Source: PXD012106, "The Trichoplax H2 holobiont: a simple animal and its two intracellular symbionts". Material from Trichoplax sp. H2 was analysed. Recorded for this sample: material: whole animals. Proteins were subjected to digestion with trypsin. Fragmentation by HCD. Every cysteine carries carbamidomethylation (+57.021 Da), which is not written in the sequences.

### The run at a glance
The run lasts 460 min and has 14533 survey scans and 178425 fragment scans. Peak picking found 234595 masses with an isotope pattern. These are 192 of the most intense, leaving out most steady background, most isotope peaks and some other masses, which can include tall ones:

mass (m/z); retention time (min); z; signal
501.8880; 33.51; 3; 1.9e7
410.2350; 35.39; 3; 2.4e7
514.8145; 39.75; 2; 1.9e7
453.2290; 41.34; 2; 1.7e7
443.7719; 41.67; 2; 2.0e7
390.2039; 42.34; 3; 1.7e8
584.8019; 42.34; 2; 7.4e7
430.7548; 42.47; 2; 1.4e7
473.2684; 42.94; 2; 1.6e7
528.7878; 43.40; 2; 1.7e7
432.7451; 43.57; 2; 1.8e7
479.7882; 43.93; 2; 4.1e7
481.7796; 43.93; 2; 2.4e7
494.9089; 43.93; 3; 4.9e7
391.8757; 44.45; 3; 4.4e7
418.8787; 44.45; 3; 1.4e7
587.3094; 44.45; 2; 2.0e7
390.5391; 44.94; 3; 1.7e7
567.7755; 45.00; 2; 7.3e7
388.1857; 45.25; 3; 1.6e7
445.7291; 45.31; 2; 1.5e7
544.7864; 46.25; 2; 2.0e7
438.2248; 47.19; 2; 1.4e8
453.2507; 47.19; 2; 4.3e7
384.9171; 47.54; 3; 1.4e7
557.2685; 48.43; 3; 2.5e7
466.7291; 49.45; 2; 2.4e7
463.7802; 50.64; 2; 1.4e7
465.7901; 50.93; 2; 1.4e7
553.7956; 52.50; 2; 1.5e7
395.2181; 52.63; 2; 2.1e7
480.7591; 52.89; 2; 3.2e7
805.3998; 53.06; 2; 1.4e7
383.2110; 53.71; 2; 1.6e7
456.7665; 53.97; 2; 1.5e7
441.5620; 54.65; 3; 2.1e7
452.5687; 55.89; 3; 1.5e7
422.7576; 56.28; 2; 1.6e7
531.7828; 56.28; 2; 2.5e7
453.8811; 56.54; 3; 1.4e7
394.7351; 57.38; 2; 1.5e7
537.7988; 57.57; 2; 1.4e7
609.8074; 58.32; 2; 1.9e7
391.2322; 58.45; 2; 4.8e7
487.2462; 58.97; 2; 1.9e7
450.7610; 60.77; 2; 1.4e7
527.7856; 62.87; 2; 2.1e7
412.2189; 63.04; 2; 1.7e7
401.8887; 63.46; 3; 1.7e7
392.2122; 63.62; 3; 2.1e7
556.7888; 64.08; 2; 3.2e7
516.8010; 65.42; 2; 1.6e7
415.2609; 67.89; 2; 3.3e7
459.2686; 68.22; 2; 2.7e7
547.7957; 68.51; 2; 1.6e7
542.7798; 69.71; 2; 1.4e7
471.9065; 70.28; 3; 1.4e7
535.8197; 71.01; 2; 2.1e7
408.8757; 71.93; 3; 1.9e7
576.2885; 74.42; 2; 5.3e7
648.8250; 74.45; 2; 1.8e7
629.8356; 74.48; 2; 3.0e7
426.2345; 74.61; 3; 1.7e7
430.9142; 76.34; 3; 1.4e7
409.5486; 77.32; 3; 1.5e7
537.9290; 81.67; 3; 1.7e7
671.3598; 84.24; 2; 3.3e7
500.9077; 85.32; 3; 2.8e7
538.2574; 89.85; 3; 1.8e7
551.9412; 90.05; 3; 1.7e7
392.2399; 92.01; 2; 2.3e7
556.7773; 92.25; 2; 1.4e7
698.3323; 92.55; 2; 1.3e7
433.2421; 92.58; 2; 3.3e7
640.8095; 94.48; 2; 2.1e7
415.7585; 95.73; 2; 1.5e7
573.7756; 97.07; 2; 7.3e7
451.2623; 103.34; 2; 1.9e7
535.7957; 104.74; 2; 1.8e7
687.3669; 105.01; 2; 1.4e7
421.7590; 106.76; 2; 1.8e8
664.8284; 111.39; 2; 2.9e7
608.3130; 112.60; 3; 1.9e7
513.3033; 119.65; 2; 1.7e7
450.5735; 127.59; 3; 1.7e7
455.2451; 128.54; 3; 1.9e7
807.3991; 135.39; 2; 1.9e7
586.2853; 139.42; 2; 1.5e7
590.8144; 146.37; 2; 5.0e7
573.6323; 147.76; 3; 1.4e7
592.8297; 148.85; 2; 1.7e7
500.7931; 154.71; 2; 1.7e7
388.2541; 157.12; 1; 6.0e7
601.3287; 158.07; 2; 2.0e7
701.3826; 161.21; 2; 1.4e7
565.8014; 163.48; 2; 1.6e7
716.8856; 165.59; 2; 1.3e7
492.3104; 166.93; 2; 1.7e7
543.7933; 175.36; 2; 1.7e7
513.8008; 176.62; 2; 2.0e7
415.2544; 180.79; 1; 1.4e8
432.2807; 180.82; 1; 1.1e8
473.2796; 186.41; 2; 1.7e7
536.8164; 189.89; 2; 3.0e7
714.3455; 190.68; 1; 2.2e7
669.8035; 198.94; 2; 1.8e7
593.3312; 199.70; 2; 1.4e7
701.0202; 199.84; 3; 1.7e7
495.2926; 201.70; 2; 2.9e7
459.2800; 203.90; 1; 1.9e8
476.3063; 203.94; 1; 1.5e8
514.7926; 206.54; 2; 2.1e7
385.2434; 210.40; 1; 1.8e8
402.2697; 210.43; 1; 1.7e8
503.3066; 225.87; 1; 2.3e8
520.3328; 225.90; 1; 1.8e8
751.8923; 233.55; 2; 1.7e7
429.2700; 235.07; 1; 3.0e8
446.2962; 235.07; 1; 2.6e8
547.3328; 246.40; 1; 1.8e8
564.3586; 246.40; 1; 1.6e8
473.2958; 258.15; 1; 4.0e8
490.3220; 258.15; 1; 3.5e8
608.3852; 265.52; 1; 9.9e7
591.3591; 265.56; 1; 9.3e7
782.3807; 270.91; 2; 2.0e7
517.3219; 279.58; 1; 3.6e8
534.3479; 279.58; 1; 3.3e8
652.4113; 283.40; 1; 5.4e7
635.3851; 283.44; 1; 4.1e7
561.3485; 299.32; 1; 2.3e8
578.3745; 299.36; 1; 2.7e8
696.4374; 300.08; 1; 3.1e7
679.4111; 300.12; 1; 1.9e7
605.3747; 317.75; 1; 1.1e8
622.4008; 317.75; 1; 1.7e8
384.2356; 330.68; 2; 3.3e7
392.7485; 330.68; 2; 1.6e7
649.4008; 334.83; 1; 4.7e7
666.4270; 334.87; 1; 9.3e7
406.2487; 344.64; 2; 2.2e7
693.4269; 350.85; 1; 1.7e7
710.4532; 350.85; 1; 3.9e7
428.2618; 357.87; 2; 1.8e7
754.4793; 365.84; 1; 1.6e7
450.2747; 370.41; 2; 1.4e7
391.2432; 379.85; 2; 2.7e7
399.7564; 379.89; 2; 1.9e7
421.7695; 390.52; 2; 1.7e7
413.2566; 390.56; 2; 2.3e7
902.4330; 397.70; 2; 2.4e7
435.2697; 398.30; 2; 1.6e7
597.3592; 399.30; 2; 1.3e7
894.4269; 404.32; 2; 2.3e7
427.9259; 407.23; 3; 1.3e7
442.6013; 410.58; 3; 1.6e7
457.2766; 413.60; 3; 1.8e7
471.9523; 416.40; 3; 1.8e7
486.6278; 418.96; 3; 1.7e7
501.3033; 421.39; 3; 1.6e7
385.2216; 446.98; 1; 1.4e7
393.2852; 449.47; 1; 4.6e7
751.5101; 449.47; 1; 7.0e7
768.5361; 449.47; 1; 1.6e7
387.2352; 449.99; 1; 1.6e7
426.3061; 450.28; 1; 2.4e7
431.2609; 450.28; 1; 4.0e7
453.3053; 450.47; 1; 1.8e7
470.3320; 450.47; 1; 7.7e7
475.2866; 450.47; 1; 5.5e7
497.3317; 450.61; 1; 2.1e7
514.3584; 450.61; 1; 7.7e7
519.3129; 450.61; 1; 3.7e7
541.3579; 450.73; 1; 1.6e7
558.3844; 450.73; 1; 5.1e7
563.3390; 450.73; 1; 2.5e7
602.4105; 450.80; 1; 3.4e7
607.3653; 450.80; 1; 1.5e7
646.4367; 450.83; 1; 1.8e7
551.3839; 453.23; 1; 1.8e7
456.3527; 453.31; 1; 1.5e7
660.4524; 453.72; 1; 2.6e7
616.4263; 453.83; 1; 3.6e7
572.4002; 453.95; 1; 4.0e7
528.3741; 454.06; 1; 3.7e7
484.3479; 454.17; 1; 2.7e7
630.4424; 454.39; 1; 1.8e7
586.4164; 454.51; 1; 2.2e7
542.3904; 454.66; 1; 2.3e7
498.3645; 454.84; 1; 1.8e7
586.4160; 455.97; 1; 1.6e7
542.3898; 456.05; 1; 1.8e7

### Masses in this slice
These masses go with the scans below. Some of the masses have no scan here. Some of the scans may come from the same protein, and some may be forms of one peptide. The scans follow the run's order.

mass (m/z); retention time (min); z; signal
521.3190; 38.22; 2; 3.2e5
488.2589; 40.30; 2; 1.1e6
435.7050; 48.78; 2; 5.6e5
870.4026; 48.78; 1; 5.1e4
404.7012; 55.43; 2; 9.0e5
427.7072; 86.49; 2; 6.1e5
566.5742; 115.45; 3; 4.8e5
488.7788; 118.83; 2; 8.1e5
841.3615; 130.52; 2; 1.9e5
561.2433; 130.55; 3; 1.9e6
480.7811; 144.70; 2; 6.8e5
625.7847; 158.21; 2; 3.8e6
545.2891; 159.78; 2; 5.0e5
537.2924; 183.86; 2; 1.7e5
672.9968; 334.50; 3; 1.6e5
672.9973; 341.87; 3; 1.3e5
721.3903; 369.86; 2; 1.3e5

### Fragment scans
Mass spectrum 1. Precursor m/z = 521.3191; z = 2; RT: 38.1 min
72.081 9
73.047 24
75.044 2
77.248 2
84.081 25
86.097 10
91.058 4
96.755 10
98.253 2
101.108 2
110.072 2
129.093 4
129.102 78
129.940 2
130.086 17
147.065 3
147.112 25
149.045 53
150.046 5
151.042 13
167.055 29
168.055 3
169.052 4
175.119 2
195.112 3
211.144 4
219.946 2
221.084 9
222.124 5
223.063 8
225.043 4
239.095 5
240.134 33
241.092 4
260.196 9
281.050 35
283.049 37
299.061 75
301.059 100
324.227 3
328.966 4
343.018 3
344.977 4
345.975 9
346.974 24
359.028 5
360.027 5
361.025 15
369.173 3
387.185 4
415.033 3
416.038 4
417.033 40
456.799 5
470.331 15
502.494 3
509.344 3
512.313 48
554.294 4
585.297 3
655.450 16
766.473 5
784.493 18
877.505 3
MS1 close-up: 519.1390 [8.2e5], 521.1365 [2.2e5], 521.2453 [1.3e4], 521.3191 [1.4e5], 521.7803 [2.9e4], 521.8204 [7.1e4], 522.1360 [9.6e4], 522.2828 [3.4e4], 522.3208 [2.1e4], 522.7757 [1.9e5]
Top candidate: EKEGKPLLK (prob. 99%)
Assigned peaks: y1-H2O at 129.102 | parent-H2O^2 at 512.313 | b2-H2O at 240.134 | y1 at 147.112 | imm K-NH3 at 84.081 | y7 at 784.493 | y1-NH3 at 130.086 | y6 at 655.450 | y4 at 470.331 | imm L/I at 86.097 | y2 at 260.196 | y7-H2O at 766.473 | y8^2 at 456.799 | b5-H2O at 554.294 | b3 at 387.185 | b8-H2O at 877.505 | PLL internal at 324.227 | b3-H2O at 369.173 | imm K at 101.108

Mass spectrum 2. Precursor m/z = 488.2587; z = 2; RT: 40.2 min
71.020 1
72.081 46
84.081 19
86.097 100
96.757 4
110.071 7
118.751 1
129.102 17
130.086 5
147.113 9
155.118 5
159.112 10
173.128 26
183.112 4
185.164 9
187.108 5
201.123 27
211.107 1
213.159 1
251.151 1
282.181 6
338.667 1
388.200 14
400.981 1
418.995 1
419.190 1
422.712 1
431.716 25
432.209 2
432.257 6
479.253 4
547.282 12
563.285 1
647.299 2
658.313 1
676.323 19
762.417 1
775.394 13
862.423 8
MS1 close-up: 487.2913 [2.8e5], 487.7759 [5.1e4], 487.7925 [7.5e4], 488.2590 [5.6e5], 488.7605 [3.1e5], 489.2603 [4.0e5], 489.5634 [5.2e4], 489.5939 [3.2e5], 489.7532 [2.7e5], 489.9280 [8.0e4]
Top candidate: LSVEDREK (prob. 99%)
Assigned peaks: imm L/I at 86.097 | imm V at 72.081 | b2 at 201.123 | a2 at 173.128 | y7^2 at 431.716 | imm K-NH3 at 84.081 | y5 at 676.323 | y1-H2O at 129.102 | y6^2 at 388.200 | y6 at 775.394 | y4 at 547.282 | SV-CO internal at 159.112 | y1 at 147.113 | y7 at 862.423 | b3-H2O at 282.181 | y3 at 432.257 | y1-NH3 at 130.086 | SV internal at 187.108 | b2-H2O at 183.112 | parent-H2O^2 at 479.253 | y7-H2O^2 at 422.712 | y5-H2O at 658.313 | y5^2 at 338.667

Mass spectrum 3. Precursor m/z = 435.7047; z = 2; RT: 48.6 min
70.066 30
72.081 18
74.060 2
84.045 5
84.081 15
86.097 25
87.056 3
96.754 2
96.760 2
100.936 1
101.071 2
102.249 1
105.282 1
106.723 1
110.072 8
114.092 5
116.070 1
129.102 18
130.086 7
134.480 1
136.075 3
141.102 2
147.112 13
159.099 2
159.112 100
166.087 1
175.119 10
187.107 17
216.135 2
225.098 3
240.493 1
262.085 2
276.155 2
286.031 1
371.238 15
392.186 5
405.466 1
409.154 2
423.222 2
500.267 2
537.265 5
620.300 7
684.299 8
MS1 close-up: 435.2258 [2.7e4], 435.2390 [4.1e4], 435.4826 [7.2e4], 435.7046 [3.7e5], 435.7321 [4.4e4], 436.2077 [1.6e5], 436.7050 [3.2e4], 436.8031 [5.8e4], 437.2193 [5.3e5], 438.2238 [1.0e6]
Top candidate: SVM(ox)NFEK (prob. 99%)
Assigned peaks: a2 at 159.112 | y1-H2O at 129.102 | imm V at 72.081 | b2 at 187.107 | imm K-NH3 at 84.081 | y1 at 147.112 | y5 at 684.299 | y5-CH4SO at 620.300 | y1-NH3 at 130.086 | y4 at 537.265 | imm E-H2O at 84.045 | y6^2 at 392.186 | imm N at 87.056 | M(ox)N internal at 262.085 | y3 at 423.222 | M(ox)NF internal at 409.154 | y2 at 276.155

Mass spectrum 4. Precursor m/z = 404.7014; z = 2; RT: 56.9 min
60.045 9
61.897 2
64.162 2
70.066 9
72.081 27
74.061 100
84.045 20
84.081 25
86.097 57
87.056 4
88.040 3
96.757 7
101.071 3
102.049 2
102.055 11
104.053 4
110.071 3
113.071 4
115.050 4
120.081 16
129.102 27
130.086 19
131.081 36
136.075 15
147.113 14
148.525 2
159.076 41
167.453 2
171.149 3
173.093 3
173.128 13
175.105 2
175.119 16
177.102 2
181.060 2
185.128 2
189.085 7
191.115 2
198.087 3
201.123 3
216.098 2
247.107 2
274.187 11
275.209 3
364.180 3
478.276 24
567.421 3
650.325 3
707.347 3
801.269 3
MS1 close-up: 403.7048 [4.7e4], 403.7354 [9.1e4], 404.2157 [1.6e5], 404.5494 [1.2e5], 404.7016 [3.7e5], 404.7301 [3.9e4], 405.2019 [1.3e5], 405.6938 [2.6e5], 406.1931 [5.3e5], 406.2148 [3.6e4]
Top candidate: TGGDGFVR (prob. 99%)
Assigned peaks: a1 at 74.061 | b2 at 159.076 | a2 at 131.081 | imm V at 72.081 | y4 at 478.276 | imm F at 120.081 | y1 at 175.119 | y2 at 274.187 | GG-CO internal at 87.056 | GG internal at 115.050 | b3-H2O at 198.087 | imm D at 88.040 | y6 at 650.325 | y7 at 707.347 | b3 at 216.098

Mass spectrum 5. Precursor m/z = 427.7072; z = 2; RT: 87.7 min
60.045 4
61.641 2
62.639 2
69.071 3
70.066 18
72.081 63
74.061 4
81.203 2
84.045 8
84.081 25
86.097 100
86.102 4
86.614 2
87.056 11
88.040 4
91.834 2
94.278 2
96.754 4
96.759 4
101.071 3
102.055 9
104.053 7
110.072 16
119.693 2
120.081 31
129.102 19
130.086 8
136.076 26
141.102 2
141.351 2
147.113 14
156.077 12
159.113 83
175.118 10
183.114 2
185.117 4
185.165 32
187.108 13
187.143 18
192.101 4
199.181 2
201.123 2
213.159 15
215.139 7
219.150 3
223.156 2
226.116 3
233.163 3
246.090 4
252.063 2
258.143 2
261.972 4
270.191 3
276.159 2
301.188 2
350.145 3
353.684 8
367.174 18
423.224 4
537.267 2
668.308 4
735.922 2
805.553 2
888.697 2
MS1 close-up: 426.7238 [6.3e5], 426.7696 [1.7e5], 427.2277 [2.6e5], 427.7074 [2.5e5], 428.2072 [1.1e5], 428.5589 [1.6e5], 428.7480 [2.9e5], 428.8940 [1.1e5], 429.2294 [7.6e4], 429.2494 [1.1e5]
Compared with scan 3, this peptide measures about 16.00 Da lighter. Recurring here: that scan's b2, y1, y2, y3 and y4. Shifted by that mass: that scan's y5 to 668.308.
Top candidate: SVMNFEK (prob. 99%)
Assigned peaks: a2 at 159.113 | imm V at 72.081 | imm F at 120.081 | imm K-NH3 at 84.081 | y1-H2O at 129.102 | y1 at 147.113 | b2 at 187.108 | imm N at 87.056 | imm E at 102.055 | imm E-H2O at 84.045 | y1-NH3 at 130.086 | imm M at 104.053 | y3 at 423.224 | y5 at 668.308 | a1 at 60.045 | y2-H2O at 258.143 | y4 at 537.267 | y2 at 276.159

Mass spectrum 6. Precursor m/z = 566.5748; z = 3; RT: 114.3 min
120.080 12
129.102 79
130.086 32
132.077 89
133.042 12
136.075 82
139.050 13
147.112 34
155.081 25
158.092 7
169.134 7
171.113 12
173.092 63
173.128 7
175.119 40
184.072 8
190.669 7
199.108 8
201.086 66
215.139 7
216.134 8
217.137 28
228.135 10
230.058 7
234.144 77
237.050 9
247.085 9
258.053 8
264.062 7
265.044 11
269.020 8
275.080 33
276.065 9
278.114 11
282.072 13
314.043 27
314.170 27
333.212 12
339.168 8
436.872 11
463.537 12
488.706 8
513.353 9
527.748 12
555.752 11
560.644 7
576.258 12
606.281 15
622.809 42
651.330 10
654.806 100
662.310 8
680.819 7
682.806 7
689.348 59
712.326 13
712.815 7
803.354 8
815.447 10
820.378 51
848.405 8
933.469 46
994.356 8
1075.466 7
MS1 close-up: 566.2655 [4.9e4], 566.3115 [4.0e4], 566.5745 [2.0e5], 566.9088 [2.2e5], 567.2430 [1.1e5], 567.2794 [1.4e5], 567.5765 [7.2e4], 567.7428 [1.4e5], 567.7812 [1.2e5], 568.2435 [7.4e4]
Top candidate: NCDPTGHLCM(ox)YVSK (prob. 99%)
Assigned peaks: y11^2 at 654.806 | imm Y at 136.075 | y1-H2O at 129.102 | y2 at 234.144 | y11-CH4SO^2 at 622.809 | y1 at 147.112 | b2 at 275.080 | y1-NH3 at 130.086 | y10^2 at 606.281 | y12^2 at 712.326 | y3 at 333.212 | imm C(cam) at 133.042 | y11^3 at 436.872 | y9^2 at 555.752 | a2 at 247.085 | b2-NH3 at 258.053 | y2-H2O at 216.134

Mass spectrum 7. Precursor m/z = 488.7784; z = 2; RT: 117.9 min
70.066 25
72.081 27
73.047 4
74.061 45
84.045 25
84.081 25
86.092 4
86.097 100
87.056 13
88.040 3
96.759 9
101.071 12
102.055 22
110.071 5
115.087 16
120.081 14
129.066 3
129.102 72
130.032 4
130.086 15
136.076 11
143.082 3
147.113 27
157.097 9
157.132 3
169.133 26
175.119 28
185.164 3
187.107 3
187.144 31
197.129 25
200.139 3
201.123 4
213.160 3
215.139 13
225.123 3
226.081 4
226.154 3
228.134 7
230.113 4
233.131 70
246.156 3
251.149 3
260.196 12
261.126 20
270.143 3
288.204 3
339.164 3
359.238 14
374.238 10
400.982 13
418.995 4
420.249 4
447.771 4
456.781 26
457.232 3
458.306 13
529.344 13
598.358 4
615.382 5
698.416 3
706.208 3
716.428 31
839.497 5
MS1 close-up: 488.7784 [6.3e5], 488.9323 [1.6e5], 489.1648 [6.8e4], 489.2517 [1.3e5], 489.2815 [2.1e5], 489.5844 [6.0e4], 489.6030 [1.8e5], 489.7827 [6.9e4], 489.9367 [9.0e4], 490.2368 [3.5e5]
Top candidate: M(ox)LTQLNIK (prob. 99%)
Assigned peaks: imm L/I at 86.097 | y1-H2O at 129.102 | a2 at 233.131 | imm T at 74.061 | y6 at 716.428 | y1 at 147.113 | parent-CH4SO^2 at 456.781 | imm Q-NH3 at 84.045 | b2-CH4SO at 197.129 | imm K-NH3 at 84.081 | b2 at 261.126 | y1-NH3 at 130.086 | imm N at 87.056 | y2 at 260.196 | imm Q at 101.071 | y3 at 374.238 | y5 at 615.382 | y5-NH3 at 598.358 | y6-H2O at 698.416

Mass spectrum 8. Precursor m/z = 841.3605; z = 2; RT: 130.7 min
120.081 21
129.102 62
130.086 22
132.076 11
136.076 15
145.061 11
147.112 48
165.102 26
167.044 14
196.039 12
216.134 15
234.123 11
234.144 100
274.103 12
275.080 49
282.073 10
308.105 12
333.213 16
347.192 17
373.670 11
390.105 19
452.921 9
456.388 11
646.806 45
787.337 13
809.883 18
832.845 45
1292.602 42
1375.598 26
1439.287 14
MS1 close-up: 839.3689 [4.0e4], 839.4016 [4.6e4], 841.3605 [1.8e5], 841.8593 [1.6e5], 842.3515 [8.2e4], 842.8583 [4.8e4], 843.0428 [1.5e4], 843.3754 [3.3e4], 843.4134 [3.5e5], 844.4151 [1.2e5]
Relative to scan 6, the neutral mass is about 16.00 Da lighter. Recurring here: that scan's b2, y1, y2 and y3. Moved by the same mass, divided by the ion's charge: that scan's y11^2 to 646.806.
Top candidate: NCDPTGHLCMYVSK (prob. 90%)
Assigned peaks: y2 at 234.144 | y1-H2O at 129.102 | b2 at 275.080 | y1 at 147.112 | y11^2 at 646.806 | parent-NH3^2 at 832.845 | y11 at 1292.602 | y1-NH3 at 130.086 | b3 at 390.105 | y3 at 333.213 | imm Y at 136.076 | y2-H2O at 216.134 | y6 at 787.337

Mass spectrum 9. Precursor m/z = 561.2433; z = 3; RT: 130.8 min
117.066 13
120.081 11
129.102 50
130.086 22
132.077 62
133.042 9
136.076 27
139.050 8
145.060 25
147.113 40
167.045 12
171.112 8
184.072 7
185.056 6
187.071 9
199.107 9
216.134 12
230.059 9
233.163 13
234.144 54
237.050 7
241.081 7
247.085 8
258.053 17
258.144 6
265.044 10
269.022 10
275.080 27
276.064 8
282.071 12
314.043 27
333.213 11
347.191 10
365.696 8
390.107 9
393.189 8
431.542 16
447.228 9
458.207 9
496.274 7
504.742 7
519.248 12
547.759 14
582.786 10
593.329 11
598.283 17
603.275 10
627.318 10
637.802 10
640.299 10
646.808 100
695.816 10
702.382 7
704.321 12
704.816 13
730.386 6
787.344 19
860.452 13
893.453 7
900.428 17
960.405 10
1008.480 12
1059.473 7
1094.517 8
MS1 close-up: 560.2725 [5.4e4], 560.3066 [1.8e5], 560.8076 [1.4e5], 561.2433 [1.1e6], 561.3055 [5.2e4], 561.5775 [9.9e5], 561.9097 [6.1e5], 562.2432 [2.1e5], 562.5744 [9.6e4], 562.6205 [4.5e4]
The same neutral mass as scan 8, at another charge and at about the same time. Recurring here: that scan's b2, b3, y1, y2, y3, y6 and y11^2.
Top candidate: NCDPTGHLCMYVSK (prob. 99%)
Assigned peaks: y11^2 at 646.808 | y2 at 234.144 | y1-H2O at 129.102 | y1 at 147.113 | imm Y at 136.076 | b2 at 275.080 | y1-NH3 at 130.086 | y6 at 787.344 | b2-NH3 at 258.053 | y10^2 at 598.283 | y7 at 900.428 | y11^3 at 431.542 | y9^2 at 547.759 | y8^2 at 519.248 | y2-H2O at 216.134 | y12^2 at 704.321 | y3 at 333.213 | y5 at 627.318 | y11-H2O^2 at 637.802 | PT internal at 199.107 | b3 at 390.107 | imm C(cam) at 133.042 | a2 at 247.085 | PTGH internal at 393.189 | y9 at 1094.517 | CD internal at 276.064 | PT-CO internal at 171.112 | y4 at 496.274

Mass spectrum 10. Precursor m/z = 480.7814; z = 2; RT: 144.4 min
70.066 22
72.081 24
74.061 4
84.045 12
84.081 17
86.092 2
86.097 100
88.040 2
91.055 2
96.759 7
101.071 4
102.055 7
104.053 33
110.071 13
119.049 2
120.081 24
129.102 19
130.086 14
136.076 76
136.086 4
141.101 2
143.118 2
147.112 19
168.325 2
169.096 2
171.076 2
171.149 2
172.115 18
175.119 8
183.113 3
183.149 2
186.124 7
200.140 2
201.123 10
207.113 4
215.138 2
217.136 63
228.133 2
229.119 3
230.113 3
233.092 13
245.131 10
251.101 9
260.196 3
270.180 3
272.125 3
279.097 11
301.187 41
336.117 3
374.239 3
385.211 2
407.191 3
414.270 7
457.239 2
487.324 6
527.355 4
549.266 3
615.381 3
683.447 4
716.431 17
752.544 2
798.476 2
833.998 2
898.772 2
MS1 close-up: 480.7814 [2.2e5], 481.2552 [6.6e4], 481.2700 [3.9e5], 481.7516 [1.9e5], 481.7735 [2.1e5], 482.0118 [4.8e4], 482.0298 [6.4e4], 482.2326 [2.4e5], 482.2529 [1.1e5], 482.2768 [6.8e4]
Against scan 7, this peptide measures about 15.99 Da lighter. The peaks in common include that scan's y1, y2, y3, y5 and y6. Moved by the same mass: that scan's b2 to 245.131.
Top candidate: MLTQLNIK (prob. 99%)
Assigned peaks: imm L/I at 86.097 | a2 at 217.136 | imm M at 104.053 | y1 at 147.112 | y1-H2O at 129.102 | imm K-NH3 at 84.081 | y6 at 716.431 | y1-NH3 at 130.086 | imm Q-NH3 at 84.045 | b2 at 245.131 | y4 at 487.324 | imm T at 74.061 | imm Q at 101.071 | y2 at 260.196 | y5 at 615.381 | y3 at 374.239 | TQLN internal at 457.239
Looks chimeric with: YDGVILPGK/2 at m/z 481.27, with b2 at 279.097 | y3 at 301.187 | b3 at 336.117 | y4 at 414.270 | y5 at 527.355 | y7 at 683.447 | y8 at 798.476

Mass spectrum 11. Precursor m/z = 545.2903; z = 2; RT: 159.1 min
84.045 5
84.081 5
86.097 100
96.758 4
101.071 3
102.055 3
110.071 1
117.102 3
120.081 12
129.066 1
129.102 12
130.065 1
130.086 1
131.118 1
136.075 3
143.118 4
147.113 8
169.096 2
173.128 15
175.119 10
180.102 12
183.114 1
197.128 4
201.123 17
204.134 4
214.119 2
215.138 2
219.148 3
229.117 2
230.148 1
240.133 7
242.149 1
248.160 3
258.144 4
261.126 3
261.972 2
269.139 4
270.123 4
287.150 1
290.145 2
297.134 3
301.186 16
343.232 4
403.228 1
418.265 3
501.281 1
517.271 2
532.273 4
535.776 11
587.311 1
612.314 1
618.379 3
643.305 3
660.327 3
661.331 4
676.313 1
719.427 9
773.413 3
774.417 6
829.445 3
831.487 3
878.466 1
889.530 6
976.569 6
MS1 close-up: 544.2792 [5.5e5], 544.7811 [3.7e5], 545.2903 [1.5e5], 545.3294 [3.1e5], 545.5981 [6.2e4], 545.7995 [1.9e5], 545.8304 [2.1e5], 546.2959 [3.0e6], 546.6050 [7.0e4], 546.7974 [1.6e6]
Top candidate: IM(ox)GPNFIPGK (prob. 95%)
Assigned peaks: imm L/I at 86.097 | y3 at 301.186 | y1-H2O at 129.102 | imm F at 120.081 | y1 at 147.113 | imm K-NH3 at 84.081 | y2 at 204.134 | b2-CH4SO at 197.128 | b2 at 261.126 | y1-NH3 at 130.086 | b6-CH4SO at 612.314 | b6 at 676.313
Looks chimeric with: ISGLTSIAVTK/2 at m/z 545.33, with b2 at 201.123 | y2 at 248.160 | b3 at 258.144 | y4 at 418.265 | y6 at 618.379 | y7 at 719.427 | y9 at 889.530 | y10 at 976.569

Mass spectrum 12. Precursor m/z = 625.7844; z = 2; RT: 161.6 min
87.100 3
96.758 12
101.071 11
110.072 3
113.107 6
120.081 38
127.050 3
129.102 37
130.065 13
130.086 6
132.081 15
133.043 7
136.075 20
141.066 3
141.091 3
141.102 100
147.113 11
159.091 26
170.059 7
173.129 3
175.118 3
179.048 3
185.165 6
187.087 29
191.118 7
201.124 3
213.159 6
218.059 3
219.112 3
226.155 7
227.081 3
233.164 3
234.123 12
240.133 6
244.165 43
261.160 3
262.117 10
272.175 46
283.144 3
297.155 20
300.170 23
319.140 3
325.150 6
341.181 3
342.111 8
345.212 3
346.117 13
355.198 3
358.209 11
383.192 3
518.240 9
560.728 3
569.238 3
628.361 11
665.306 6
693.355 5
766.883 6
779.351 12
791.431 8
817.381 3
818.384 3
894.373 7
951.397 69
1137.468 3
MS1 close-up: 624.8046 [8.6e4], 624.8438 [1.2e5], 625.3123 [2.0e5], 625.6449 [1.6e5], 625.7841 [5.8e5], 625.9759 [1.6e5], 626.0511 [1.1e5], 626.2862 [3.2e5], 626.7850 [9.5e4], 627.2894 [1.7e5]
Top candidate: LWGDNFCNPK (prob. 99%)
Assigned peaks: y8 at 951.397 | a2 at 272.175 | y2 at 244.165 | imm F at 120.081 | y1-H2O at 129.102 | imm W at 159.091 | b2 at 300.170 | NF-CO internal at 234.123 | y6 at 779.351 | y1 at 147.113 | y3 at 358.209 | NF internal at 262.117 | y4 at 518.240 | y2-H2O at 226.155 | imm C(cam) at 133.043 | y7 at 894.373 | y5 at 665.306 | y1-NH3 at 130.086 | y9^2 at 569.238 | y9-NH3^2 at 560.728 | y3-NH3 at 341.181 | y9 at 1137.468

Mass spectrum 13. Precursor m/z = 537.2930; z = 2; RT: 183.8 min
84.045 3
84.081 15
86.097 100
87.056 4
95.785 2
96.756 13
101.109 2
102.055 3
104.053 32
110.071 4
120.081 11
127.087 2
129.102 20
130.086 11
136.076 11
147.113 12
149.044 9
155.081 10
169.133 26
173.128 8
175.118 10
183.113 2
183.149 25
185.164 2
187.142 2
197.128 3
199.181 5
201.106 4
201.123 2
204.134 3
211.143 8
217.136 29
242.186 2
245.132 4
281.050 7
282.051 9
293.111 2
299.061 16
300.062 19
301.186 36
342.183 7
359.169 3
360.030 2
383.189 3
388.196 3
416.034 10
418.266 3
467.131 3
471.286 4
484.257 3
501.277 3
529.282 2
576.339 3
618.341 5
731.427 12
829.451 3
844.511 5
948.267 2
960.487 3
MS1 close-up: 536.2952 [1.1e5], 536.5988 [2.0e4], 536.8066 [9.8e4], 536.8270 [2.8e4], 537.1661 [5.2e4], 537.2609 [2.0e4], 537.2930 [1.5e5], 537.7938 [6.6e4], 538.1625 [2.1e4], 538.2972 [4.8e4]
Against scan 11, this peptide measures about 15.99 Da lighter. Shared peaks include that scan's y1, y2 and y3. Shifted by that mass: scan 11's b2 to 245.132.
Top candidate: IMGPNFIPGK (prob. 95%)
Assigned peaks: imm L/I at 86.097 | y3 at 301.186 | imm M at 104.053 | a2 at 217.136 | IP-CO internal at 183.149 | y1-H2O at 129.102 | imm K-NH3 at 84.081 | y1 at 147.113 | y1-NH3 at 130.086 | imm F at 120.081 | GP internal at 155.081 | IP internal at 211.143 | imm N at 87.056 | b2 at 245.132 | y8 at 829.451 | y2 at 204.134 | y9 at 960.487 | PNF internal at 359.169 | GP-CO internal at 127.087

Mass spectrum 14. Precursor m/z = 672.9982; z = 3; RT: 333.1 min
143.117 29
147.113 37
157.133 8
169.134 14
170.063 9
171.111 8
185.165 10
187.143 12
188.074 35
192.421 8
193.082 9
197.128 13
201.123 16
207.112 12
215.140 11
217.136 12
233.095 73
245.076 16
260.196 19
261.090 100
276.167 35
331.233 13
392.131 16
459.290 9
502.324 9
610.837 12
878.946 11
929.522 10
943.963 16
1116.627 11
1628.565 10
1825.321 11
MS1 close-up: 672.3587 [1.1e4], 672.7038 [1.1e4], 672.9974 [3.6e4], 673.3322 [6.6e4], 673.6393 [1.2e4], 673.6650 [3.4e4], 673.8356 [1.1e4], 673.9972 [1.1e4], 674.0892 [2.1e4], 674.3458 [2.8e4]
Top candidate: MEMLYEGPHDDALALAIK (prob. 90%)
Assigned peaks: b2 at 261.090 | a2 at 233.095 | y1 at 147.113 | y2 at 260.196 | b3 at 392.131 | y3 at 331.233 | y12^2 at 610.837 | y16^2 at 878.946 | y9 at 929.522

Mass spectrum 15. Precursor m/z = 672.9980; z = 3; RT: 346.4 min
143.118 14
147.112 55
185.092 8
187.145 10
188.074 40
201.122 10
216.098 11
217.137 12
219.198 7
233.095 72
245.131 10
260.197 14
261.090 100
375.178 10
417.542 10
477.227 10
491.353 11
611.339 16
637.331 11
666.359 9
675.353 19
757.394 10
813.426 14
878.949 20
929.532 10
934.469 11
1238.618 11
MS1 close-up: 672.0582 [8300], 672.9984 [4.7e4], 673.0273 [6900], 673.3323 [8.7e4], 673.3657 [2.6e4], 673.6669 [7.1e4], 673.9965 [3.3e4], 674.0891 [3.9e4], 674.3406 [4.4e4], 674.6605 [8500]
Same precursor as scan 14, but 13 min later. The peaks in common include that scan's b2, y1, y2, y9 and y16^2.
Top candidate: MEMLYEGPHDDALALAIK (prob. 90%)
Assigned peaks: b2 at 261.090 | a2 at 233.095 | y1 at 147.112 | y16^2 at 878.949 | y13^2 at 675.353 | y15^2 at 813.426 | y2 at 260.197 | ML-CO internal at 217.137 | y17-H2O^2 at 934.469 | y9 at 929.532 | ML internal at 245.131 | y13-H2O^2 at 666.359

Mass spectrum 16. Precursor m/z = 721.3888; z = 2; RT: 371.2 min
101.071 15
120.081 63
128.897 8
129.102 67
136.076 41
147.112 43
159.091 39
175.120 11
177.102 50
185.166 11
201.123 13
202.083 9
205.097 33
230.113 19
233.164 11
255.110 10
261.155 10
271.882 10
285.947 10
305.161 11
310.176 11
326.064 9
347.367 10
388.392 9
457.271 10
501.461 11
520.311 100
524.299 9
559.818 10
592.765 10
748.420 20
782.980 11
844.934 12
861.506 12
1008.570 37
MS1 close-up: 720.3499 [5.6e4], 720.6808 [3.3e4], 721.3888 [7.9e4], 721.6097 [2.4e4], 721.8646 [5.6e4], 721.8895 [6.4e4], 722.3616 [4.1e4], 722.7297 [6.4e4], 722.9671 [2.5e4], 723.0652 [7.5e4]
Top candidate: GFTQFILDPIYK (prob. 99%)
Assigned peaks: y4 at 520.311 | y1-H2O at 129.102 | imm F at 120.081 | a2 at 177.102 | y1 at 147.112 | imm Y at 136.076 | y8 at 1008.570 | b2 at 205.097 | y6 at 748.420 | TQ internal at 230.113 | imm Q at 101.071 | y7 at 861.506 | y2 at 310.176 | y9-H2O^2 at 559.818

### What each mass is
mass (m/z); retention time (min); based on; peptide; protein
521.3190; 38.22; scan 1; EKEGKPLLK; Tr-type G domain-containing protein (B3RSP1)
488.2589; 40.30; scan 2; LSVEDREK; Tr-type G domain-containing protein (B3RSP1)
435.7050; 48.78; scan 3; SVM(ox)NFEK; Tr-type G domain-containing protein (B3RSP1)
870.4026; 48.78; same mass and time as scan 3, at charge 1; SVM(ox)NFEK; Tr-type G domain-containing protein (B3RSP1)
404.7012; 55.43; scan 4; TGGDGFVR; Tr-type G domain-containing protein (B3RSP1)
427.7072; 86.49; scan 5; SVMNFEK; Tr-type G domain-containing protein (B3RSP1)
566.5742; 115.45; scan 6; NCDPTGHLCM(ox)YVSK; Tr-type G domain-containing protein (B3RSP1)
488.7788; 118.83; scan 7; M(ox)LTQLNIK; Tr-type G domain-containing protein (B3RSP1)
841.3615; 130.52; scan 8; NCDPTGHLCMYVSK; Tr-type G domain-containing protein (B3RSP1)
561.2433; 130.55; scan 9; NCDPTGHLCMYVSK; Tr-type G domain-containing protein (B3RSP1)
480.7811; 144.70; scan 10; MLTQLNIK; Tr-type G domain-containing protein (B3RSP1)
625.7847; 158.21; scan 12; LWGDNFCNPK; Tr-type G domain-containing protein (B3RSP1)
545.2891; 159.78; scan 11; IM(ox)GPNFIPGK; Tr-type G domain-containing protein (B3RSP1)
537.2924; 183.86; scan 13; IMGPNFIPGK; Tr-type G domain-containing protein (B3RSP1)
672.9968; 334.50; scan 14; MEMLYEGPHDDALALAIK; Tr-type G domain-containing protein (B3RSP1)
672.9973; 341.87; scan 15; MEMLYEGPHDDALALAIK; Tr-type G domain-containing protein (B3RSP1)
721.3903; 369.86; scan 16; GFTQFILDPIYK; Tr-type G domain-containing protein (B3RSP1)

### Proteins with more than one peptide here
- Scans 1, 2, 3, 4, 5, 6, 7, 8, 9, 10, 11, 12, 13, 14, 15 and 16: 10 peptides of Tr-type G domain-containing protein (TRIADDRAFT_37398, B3RSP1, Trichoplax adhaerens). These scans cover residues 234-243, 250-269, 273-279, 285-307, 339-370 and 399-408 of its 828 residues.